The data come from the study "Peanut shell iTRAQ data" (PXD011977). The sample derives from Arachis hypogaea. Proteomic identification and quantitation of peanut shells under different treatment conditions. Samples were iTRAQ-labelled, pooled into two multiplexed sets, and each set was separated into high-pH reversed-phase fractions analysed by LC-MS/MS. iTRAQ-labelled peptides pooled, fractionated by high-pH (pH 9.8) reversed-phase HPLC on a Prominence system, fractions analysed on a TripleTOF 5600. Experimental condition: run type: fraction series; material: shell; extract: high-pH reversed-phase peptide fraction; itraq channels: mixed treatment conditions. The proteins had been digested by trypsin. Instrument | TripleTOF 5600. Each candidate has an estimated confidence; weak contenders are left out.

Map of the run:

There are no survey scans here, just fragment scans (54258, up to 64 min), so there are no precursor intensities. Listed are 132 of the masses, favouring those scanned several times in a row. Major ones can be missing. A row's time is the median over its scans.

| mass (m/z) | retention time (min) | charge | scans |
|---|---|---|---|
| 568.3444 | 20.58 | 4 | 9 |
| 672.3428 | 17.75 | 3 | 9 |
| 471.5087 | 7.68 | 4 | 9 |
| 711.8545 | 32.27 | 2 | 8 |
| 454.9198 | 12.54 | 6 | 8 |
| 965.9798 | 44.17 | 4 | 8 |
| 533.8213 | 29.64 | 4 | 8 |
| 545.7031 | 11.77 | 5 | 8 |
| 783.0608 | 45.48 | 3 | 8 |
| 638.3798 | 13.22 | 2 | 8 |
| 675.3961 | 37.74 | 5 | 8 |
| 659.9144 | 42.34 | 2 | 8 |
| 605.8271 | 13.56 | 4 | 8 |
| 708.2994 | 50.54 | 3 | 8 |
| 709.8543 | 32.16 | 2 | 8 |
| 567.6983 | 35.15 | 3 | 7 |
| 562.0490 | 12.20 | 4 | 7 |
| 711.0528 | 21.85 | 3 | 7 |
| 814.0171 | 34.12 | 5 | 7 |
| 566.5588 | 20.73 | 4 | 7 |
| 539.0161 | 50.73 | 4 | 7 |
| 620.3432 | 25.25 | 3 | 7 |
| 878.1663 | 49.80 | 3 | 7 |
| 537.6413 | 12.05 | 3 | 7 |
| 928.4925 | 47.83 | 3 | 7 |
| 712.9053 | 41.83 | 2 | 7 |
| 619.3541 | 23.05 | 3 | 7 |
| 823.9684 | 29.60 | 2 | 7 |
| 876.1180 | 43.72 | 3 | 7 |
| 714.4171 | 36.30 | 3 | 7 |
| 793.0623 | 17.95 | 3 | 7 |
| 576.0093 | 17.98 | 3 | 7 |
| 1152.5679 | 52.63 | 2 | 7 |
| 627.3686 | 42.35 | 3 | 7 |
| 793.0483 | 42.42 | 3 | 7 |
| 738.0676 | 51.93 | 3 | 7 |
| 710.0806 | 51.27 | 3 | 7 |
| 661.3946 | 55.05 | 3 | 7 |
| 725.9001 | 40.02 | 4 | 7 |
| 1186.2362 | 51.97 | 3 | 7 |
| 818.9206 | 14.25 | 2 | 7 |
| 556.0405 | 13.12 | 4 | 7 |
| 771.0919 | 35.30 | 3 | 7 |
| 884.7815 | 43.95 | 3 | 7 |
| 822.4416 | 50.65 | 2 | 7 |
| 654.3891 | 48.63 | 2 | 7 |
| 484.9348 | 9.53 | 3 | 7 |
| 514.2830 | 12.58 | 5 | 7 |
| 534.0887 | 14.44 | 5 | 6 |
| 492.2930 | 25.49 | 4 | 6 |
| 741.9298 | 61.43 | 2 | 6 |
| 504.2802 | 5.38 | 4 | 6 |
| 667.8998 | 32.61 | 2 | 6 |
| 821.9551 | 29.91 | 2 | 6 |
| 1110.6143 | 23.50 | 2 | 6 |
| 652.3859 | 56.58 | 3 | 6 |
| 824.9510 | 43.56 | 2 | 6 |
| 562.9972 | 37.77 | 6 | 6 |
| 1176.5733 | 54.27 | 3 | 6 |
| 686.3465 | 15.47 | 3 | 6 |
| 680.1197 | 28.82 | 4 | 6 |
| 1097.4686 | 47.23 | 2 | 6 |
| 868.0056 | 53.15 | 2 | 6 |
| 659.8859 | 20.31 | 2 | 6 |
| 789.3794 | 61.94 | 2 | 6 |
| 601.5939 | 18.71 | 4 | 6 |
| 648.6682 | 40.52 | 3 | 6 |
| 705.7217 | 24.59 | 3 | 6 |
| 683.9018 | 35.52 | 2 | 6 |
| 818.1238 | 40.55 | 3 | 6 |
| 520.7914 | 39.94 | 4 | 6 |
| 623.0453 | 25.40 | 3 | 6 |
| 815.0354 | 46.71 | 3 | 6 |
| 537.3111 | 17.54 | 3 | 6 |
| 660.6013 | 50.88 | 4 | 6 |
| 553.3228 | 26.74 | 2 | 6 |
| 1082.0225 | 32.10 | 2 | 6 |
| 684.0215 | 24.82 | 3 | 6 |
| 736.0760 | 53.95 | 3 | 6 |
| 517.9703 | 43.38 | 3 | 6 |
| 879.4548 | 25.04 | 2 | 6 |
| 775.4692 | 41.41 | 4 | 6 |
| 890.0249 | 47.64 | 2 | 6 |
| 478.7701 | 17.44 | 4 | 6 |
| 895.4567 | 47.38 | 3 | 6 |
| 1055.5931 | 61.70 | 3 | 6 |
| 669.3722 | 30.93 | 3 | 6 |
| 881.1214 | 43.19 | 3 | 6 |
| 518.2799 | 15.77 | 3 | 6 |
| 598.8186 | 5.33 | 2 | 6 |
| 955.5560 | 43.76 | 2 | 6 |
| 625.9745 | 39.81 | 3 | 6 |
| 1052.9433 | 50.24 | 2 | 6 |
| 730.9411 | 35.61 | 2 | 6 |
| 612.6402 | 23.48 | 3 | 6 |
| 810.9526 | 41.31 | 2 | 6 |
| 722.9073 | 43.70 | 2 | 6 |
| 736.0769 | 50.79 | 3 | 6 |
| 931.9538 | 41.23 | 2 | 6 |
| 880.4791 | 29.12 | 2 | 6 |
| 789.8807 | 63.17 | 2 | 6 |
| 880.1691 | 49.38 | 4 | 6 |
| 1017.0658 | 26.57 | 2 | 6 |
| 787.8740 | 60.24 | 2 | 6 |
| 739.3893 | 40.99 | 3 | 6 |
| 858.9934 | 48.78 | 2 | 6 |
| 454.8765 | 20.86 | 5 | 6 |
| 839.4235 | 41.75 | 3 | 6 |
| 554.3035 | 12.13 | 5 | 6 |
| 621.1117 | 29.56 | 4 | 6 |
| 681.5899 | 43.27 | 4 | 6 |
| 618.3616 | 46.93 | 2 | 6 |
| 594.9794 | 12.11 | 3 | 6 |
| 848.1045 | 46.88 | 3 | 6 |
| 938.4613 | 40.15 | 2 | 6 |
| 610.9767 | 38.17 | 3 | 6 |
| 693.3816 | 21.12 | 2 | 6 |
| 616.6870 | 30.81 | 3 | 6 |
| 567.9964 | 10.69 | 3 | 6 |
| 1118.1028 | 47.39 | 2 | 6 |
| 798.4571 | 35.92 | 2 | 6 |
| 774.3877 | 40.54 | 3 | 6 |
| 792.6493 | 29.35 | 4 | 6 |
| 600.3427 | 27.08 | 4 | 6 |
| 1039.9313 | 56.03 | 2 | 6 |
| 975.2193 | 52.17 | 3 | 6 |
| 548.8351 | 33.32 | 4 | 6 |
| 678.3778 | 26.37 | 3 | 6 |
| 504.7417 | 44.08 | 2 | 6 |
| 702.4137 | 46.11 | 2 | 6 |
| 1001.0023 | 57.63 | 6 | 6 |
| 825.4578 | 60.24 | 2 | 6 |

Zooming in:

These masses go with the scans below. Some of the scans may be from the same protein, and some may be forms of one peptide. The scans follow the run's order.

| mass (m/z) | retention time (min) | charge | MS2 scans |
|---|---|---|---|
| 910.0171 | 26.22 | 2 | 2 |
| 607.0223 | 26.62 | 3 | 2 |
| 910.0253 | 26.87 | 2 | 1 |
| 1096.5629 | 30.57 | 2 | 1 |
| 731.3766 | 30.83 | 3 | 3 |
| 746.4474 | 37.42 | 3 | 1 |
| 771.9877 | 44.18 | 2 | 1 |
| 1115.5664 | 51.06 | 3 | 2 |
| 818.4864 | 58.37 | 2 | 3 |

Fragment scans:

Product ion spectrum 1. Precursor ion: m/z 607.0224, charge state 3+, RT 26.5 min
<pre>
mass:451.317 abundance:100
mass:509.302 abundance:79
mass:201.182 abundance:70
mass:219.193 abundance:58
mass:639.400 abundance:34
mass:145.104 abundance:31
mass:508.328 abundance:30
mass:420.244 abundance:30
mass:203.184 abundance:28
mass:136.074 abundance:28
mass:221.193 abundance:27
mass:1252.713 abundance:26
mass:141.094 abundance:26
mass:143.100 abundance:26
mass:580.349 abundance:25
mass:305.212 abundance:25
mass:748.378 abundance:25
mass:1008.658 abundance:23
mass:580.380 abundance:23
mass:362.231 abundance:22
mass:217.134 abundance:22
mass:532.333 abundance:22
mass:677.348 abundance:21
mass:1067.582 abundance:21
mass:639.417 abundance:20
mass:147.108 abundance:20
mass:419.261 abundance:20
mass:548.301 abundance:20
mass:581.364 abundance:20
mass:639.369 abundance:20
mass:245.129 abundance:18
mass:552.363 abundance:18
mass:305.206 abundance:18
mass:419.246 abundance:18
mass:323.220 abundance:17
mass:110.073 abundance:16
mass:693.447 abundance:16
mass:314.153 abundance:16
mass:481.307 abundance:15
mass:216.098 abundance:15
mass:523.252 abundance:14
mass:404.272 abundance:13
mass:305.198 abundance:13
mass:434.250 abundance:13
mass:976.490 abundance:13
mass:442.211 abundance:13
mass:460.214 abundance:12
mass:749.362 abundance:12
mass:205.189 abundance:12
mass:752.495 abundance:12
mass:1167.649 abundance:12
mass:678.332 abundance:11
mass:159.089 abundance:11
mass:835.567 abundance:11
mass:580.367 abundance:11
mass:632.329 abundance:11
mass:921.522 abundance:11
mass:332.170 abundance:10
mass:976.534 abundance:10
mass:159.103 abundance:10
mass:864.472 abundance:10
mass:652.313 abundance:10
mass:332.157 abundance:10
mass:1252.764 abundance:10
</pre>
Match: [+304.2054]-GFVPFSQISTK[+304.2054]
Certainty: 99%
Other contenders: none
Fragment ions: intact tag (305.21), PFS internal (332.16), b1 (362.23), y1 (451.32), a2 (481.31), b2 (509.30), y2 (552.36), a3 (580.38), y3 (639.40), b6-H2O (921.52), b7 (1067.58)

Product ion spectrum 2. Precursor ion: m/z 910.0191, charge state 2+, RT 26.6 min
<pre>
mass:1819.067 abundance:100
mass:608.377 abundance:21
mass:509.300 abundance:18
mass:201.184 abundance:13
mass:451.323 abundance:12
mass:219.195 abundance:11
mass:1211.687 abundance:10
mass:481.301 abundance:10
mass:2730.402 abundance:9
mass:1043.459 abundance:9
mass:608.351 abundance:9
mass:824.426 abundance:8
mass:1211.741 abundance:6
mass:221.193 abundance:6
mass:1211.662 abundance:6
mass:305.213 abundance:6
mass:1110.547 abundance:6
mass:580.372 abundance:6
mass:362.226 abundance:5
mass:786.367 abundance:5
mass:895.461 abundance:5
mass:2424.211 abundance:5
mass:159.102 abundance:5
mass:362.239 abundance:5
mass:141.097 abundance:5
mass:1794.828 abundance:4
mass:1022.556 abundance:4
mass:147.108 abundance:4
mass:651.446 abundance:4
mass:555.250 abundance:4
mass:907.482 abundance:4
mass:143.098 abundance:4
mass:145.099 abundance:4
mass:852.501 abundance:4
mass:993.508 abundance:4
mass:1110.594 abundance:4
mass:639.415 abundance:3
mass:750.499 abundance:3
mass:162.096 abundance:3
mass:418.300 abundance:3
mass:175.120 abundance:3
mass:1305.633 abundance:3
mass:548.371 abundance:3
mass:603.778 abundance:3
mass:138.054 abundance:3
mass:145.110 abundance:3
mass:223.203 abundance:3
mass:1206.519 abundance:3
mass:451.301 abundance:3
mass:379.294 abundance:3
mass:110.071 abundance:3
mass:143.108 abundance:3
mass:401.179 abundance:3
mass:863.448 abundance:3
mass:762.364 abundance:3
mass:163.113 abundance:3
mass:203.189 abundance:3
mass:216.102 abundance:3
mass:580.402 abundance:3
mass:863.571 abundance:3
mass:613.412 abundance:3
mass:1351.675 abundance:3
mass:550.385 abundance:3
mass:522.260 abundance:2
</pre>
The same neutral mass as scan 1, at another charge and at about the same time. The peaks in common include that scan's b1, b2, y1 and y3.
Match: [+304.2054]-GFVPFSQISTK[+304.2054]
Certainty: 90%
Other contenders: none
Fragment ions: intact tag (305.21), b1 (362.24), y1 (451.32), b2 (509.30), a3 (580.37), b3 (608.38), y3 (639.42), b5 (852.50), y8 (1211.69), prec (1819.07)

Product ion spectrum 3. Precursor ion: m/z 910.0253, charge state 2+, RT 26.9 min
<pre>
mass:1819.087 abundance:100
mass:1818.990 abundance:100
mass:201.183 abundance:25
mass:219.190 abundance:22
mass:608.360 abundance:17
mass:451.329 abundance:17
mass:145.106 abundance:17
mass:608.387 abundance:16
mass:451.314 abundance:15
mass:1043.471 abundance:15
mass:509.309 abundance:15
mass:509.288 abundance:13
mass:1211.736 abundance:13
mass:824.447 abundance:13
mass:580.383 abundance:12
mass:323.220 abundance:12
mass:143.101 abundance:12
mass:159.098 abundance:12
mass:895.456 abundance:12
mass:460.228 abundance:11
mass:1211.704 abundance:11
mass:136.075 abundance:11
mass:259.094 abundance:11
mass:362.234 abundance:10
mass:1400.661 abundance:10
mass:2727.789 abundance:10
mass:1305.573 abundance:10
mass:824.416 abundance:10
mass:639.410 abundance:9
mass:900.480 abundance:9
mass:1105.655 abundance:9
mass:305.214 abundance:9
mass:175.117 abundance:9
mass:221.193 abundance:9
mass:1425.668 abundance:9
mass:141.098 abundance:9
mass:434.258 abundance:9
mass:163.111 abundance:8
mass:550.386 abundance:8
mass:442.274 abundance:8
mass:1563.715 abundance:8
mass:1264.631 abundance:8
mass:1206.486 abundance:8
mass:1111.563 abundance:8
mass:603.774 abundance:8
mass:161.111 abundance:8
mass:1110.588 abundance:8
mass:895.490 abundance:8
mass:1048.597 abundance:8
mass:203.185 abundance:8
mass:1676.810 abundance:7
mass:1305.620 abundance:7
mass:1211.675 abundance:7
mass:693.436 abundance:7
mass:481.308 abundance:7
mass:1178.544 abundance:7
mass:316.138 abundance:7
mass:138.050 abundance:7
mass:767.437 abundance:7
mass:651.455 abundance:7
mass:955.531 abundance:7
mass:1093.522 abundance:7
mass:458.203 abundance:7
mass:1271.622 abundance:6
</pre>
Same neutral mass as scan 1, in a different charge state and at about the same time. The peaks in common include scan 1's b1, b2, y1 and y3.
Match: [+304.2054]-GFVPFSQISTK[+304.2054]
Certainty: 90%
Other contenders: none
Fragment ions: intact tag (305.21), b1 (362.23), y1 (451.31), a2 (481.31), b2 (509.31), a3 (580.38), b3 (608.36), y3 (639.41), y8 (1211.70)

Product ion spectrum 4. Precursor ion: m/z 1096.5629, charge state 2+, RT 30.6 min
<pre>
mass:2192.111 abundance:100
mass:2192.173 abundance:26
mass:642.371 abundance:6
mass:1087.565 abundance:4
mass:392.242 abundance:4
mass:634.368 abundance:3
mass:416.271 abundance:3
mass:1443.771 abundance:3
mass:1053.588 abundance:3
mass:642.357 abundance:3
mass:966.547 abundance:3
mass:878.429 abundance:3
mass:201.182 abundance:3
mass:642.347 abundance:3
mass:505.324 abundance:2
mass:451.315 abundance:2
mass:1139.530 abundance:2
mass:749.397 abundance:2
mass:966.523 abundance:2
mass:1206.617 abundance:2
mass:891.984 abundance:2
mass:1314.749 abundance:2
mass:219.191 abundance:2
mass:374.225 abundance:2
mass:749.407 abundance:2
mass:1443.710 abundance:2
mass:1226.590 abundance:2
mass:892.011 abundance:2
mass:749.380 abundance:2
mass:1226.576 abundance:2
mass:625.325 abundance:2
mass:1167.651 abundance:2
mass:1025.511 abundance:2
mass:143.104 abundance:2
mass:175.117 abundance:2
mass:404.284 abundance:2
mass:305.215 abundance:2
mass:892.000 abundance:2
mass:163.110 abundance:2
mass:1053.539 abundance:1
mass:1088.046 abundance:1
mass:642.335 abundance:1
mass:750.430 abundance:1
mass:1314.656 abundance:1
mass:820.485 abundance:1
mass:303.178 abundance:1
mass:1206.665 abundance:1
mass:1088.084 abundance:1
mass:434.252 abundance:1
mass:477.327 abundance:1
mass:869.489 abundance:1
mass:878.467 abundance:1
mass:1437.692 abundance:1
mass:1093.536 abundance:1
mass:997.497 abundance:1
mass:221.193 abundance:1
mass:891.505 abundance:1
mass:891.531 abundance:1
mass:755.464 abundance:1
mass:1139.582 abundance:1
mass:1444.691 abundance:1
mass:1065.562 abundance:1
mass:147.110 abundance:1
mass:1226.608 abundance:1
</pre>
Match: [+304.2054]-SIEDEFNSPNIPELQR
Certainty: 99%
Other contenders: none
Fragment ions: y1 (175.12), y2 (303.18), intact tag (305.22), b1 (392.24), a2 (477.33), b2 (505.32), y5-NH3 (625.33), b3 (634.37), y5 (642.36), b4 (749.40), y7 (869.49), b5 (878.43), y8 (966.55), b6 (1025.51), y9 (1053.59), prec-H2O 2+ (1087.57), prec-NH3 2+ (1088.05), b7 (1139.53), b8 (1226.59), y11 (1314.66), b10 (1437.69), y12 (1443.71), prec (2192.11)

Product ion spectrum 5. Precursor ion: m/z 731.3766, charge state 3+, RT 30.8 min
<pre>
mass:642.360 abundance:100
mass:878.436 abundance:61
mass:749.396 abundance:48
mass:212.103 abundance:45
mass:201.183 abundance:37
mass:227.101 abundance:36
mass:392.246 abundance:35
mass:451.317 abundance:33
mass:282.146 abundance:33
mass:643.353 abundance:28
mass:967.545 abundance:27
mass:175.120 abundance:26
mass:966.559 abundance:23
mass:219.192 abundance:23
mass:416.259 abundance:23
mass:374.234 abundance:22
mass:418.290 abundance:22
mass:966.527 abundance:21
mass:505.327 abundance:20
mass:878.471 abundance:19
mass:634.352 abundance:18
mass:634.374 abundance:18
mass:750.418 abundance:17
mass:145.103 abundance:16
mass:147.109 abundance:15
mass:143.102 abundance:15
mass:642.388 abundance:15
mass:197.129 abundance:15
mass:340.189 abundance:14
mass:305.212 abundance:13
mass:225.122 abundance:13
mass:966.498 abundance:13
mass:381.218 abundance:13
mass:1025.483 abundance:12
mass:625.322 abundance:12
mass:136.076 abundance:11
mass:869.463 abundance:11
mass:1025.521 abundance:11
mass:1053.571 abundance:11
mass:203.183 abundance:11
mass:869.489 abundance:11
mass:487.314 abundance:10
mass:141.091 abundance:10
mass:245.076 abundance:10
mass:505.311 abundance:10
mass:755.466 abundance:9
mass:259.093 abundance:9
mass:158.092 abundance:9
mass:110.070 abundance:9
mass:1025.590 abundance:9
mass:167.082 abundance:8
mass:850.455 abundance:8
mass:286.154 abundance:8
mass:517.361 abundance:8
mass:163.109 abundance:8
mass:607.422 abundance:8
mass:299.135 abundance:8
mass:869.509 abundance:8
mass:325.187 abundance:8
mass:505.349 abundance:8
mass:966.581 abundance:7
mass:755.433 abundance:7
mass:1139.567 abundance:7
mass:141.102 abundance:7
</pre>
Same neutral mass as scan 4, at another charge and at about the same time. Recurring here: scan 4's b4, b5, b6, y1, y5, y7, y8 and y9.
Match: [+304.2054]-SIEDEFNSPNIPELQR
Certainty: 99%
Other contenders: none
Fragment ions: y1-NH3 (158.09), y1 (175.12), y2-NH3 (286.15), NSP internal (299.14), intact tag (305.21), PNI internal (325.19), IPE internal (340.19), b1 (392.25), y3 (416.26), b2-H2O (487.31), b2 (505.33), y5-NH3 (625.32), b3 (634.37), y5 (642.36), b4 (749.40), y6 (755.43), y7 (869.49), b5 (878.44), y8 (966.53), b6 (1025.52), y9 (1053.57), b7 (1139.57)

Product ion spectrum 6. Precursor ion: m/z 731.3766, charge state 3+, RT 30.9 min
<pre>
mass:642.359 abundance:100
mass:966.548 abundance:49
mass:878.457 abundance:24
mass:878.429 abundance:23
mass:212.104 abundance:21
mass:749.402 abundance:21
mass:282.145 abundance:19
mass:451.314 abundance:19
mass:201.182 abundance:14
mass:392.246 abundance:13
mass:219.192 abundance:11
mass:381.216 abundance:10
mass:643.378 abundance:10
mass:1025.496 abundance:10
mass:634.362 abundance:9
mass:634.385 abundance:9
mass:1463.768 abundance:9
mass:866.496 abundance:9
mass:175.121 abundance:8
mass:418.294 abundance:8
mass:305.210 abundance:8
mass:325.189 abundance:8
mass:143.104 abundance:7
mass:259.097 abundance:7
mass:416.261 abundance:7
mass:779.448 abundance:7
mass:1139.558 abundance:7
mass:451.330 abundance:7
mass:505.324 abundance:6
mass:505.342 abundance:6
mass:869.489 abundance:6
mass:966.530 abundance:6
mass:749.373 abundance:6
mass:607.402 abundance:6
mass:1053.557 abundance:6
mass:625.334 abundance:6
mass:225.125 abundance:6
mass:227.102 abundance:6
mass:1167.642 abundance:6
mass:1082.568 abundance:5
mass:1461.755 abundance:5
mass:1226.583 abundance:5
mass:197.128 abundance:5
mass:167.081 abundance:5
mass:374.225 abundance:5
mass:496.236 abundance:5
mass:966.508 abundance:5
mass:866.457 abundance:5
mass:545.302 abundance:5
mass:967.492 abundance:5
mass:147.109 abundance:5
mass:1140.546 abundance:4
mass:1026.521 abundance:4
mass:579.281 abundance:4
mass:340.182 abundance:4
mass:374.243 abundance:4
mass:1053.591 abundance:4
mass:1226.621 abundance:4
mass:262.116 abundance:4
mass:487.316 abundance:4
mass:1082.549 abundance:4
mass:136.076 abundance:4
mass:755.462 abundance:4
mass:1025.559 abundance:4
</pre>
The same precursor as scan 5 and at about the same time. Recurring here: scan 5's b5, b7, y1, y3, y5, y7, y8 and y9.
Match: [+304.2054]-SIEDEFNSPNIPELQR
Certainty: 99%
Other contenders: none
Fragment ions: y1 (175.12), intact tag (305.21), PNI internal (325.19), b1 (392.25), y3 (416.26), b2-H2O (487.32), b2 (505.32), y4 (545.30), y5-NH3 (625.33), b3 (634.36), y5 (642.36), b4 (749.40), y7 (869.49), b5 (878.43), y8 (966.53), b6 (1025.50), y9 (1053.56), b7 (1139.56), b8 (1226.58)

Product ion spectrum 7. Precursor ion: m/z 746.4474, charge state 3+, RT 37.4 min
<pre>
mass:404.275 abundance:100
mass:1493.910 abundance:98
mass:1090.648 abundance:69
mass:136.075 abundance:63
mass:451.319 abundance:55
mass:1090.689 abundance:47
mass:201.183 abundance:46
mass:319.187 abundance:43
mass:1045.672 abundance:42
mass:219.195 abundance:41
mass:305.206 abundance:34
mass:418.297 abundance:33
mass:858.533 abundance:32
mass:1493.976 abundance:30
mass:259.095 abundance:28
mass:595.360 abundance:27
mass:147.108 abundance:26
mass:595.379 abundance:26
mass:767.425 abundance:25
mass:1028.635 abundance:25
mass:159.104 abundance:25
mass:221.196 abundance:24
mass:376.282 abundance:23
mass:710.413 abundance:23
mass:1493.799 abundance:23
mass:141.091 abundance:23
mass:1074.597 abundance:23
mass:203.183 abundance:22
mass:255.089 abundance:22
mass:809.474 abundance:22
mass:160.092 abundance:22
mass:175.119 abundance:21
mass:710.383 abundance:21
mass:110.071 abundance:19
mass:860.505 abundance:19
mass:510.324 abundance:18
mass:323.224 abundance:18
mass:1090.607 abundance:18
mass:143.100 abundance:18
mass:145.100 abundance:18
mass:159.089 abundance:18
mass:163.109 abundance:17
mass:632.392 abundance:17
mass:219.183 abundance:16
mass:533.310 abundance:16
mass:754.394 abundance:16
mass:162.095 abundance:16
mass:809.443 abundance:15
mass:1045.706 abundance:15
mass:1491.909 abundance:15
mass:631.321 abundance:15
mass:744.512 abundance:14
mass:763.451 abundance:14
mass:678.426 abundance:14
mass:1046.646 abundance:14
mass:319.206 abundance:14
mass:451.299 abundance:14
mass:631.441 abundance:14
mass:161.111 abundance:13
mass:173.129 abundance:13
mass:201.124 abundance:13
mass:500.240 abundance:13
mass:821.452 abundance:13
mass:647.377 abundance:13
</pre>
Match: [+304.2054]-NLVLGGIGSITVVDGSK[+304.2054]
Certainty: 90%
Other contenders: none
Fragment ions: y1 (451.32), y3 (595.38), y12-NH3 2+ (710.41), y5 (809.47), b6 (858.53), b8 (1028.64)

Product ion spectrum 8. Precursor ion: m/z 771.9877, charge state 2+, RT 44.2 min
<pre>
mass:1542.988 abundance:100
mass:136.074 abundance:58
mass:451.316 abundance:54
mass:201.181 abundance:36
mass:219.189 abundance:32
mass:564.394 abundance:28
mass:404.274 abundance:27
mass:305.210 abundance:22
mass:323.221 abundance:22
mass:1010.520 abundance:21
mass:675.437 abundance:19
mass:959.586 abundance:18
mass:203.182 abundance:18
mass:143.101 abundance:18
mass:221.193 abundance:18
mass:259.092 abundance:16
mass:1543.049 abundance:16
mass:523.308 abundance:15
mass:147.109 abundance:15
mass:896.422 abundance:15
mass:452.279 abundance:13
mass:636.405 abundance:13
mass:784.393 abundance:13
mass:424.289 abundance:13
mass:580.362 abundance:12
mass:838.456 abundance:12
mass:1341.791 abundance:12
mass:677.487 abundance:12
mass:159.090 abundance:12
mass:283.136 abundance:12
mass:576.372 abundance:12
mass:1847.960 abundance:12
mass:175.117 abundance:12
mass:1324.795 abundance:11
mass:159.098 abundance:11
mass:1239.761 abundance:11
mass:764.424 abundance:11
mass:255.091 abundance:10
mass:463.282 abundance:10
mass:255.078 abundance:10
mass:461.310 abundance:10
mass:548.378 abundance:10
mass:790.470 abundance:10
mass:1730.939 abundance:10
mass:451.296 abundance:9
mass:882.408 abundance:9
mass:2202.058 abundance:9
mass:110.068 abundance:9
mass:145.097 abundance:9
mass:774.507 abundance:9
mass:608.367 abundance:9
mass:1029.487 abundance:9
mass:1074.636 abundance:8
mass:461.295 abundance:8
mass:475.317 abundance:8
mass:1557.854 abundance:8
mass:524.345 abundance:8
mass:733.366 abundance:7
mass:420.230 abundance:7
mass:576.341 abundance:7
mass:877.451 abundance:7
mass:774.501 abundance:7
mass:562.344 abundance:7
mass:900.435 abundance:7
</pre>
Match: [+304.2054]-FALLETIK[+304.2054]
Certainty: 90%
Other contenders: none
Fragment ions: intact tag (305.21), a1 (424.29), y1 (451.32), b1 (452.28), b2 (523.31), y2 (564.39), b3 (636.41), b7-H2O (1074.64)

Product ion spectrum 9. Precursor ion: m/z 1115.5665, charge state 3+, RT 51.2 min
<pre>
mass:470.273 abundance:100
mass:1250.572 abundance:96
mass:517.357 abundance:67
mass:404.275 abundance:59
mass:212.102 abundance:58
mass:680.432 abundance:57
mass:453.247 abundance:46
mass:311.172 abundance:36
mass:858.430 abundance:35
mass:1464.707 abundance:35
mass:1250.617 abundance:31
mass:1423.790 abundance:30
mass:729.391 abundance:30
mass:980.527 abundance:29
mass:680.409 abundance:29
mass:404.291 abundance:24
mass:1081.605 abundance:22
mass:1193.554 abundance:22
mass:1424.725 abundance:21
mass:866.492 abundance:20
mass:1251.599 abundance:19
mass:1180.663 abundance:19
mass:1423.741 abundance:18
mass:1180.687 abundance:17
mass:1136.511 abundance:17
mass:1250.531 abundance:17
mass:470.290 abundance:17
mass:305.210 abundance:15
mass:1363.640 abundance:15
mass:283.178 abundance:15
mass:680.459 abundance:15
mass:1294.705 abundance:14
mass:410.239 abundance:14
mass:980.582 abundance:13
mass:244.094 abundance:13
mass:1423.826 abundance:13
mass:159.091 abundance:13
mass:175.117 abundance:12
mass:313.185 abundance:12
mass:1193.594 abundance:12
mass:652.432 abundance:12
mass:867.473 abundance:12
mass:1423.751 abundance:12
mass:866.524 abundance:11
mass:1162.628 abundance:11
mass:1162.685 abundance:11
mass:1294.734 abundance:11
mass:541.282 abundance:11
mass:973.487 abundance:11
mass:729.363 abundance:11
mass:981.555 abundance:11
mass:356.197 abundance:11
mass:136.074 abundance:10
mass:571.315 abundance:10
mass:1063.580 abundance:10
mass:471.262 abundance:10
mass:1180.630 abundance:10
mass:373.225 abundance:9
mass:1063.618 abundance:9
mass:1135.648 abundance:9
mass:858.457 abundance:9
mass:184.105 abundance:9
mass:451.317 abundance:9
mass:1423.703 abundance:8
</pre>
Match: [+304.2054]-VLYWNTVNEPNVFTIGGYDEGTTPPTR
Certainty: 99%
Other contenders: none
Fragment ions: imm Y (136.07), imm W (159.09), y1 (175.12), PN internal (212.10), NE internal (244.09), intact tag (305.21), PNV internal (311.17), y3-NH3 (356.20), y3 (373.23), b1 (404.28), y4-NH3 (453.25), y4 (470.27), b2 (517.36), y5 (571.32), a3 (652.43), b3 (680.43), y7 (729.39), y8 (858.43), b4 (866.49), b6-H2O (1063.58), b6 (1081.61), y10 (1136.51), b7 (1180.66), y11 (1193.55), y12 (1250.57), b8 (1294.71), y13 (1363.64), b9 (1423.75), y14 (1464.71)

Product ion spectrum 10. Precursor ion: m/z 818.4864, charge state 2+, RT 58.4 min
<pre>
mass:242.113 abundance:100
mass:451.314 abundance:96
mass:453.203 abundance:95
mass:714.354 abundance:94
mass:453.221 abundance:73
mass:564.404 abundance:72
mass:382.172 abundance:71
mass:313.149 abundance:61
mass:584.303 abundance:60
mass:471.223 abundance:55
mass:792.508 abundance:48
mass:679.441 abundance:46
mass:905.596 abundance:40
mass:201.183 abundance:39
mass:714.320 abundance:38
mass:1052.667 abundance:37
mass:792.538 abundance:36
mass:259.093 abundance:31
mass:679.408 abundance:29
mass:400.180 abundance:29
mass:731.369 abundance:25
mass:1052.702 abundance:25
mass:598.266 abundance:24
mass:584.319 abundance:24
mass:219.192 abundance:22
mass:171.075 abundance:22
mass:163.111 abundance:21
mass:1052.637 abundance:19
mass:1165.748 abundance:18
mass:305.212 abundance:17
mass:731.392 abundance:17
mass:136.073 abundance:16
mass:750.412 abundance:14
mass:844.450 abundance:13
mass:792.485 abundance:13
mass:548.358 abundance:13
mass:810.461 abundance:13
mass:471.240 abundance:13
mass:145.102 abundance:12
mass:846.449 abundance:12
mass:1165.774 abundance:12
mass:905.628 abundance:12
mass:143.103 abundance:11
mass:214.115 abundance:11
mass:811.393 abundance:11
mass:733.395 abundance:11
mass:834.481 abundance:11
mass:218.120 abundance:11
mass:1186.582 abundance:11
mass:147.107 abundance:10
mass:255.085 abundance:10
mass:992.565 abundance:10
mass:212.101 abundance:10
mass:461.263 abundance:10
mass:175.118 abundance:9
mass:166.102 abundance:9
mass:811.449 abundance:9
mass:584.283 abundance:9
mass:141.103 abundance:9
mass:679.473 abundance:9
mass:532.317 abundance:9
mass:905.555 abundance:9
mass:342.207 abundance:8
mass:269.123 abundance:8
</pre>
Match: [+42.0106]-AGAASALFLLDIK[+304.2054]
Certainty: 99%
Other contenders: none
Fragment ions: b2 (171.08), a3 (214.12), b3 (242.11), intact tag (305.21), b4 (313.15), b5-H2O (382.17), b5 (400.18), y1 (451.31), b6-H2O (453.20), b6 (471.22), y2 (564.40), b7 (584.30), y3 (679.44), b8 (731.37), y4 (792.51), b9 (844.45), y5 (905.60), y6 (1052.67), y7 (1165.75)

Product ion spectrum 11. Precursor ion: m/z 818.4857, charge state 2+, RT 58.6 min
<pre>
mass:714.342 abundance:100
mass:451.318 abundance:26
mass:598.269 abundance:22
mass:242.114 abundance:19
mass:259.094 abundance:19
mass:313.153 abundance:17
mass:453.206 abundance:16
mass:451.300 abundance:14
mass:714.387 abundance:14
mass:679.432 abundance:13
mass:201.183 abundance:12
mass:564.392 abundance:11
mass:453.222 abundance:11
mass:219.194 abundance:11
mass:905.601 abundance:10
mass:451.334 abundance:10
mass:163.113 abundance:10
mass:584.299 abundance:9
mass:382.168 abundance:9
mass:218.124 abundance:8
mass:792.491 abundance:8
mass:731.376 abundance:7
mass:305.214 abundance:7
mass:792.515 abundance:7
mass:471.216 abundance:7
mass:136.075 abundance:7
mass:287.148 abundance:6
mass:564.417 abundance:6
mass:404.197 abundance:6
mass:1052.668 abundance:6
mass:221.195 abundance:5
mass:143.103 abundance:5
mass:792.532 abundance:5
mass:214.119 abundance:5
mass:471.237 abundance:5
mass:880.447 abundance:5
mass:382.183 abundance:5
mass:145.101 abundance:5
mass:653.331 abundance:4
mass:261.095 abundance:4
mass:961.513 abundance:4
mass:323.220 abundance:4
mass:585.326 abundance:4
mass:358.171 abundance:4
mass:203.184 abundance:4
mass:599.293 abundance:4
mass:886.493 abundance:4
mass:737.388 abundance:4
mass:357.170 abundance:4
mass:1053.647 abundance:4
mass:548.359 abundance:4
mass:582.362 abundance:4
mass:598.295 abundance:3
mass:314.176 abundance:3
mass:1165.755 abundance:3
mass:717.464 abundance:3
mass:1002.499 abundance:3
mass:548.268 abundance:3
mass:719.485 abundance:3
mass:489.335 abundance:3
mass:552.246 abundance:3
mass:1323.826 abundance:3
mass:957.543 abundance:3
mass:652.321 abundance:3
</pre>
Same precursor as scan 10 and at about the same time. Recurring here: scan 10's b7, b8, y1, y3, y4, y5, y6 and y7.
Match: [+42.0106]-AGAASALFLLDIK[+304.2054]
Certainty: 99%
Other contenders: none
Fragment ions: a3 (214.12), b3 (242.11), intact tag (305.21), b4 (313.15), b5-H2O (382.17), y1 (451.32), b6-H2O (453.21), b6 (471.22), b7 (584.30), y3 (679.43), b8 (731.38), y4 (792.52), y5 (905.60), b10 (957.54), y6 (1052.67), y7 (1165.76), y9 (1323.83)

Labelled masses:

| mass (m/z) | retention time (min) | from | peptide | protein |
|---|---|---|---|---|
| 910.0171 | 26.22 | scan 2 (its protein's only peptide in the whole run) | [+304.2054]-GFVPFSQISTK[+304.2054] | Small ribosomal subunit protein bS1c (A0A445AI74) (rests on one peptide) |
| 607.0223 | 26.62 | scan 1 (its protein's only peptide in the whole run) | [+304.2054]-GFVPFSQISTK[+304.2054] | Small ribosomal subunit protein bS1c (A0A445AI74) (rests on one peptide) |
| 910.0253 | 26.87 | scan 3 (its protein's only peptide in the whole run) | [+304.2054]-GFVPFSQISTK[+304.2054] | Small ribosomal subunit protein bS1c (A0A445AI74) (rests on one peptide) |
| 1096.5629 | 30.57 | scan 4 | [+304.2054]-SIEDEFNSPNIPELQR | NEDD8-activating enzyme E1 regulatory subunit (A0A445A5W6) |
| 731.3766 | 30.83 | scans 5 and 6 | [+304.2054]-SIEDEFNSPNIPELQR | NEDD8-activating enzyme E1 regulatory subunit (A0A445A5W6) |
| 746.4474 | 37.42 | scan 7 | [+304.2054]-NLVLGGIGSITVVDGSK[+304.2054] | NEDD8-activating enzyme E1 regulatory subunit (A0A445A5W6) |
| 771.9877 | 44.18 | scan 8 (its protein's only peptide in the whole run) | [+304.2054]-FALLETIK[+304.2054] | GLB1 (rests on one peptide) |
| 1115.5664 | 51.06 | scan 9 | [+304.2054]-VLYWNTVNEPNVFTIGGYDEGTTPPTR | Beta-glucosidase (A0A444YQV6) |
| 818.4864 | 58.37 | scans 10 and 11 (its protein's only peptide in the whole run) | [+42.0106]-AGAASALFLLDIK[+304.2054] | MHD domain-containing protein (A0A445DPR4) (rests on one peptide) |

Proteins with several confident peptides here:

- Scans 4, 5, 6 and 7: 2 peptides of NEDD8-activating enzyme E1 regulatory subunit (Ahy_B03g067133, A0A445A5W6). These scans cover residues 43-59 and 385-400 of its 523 residues.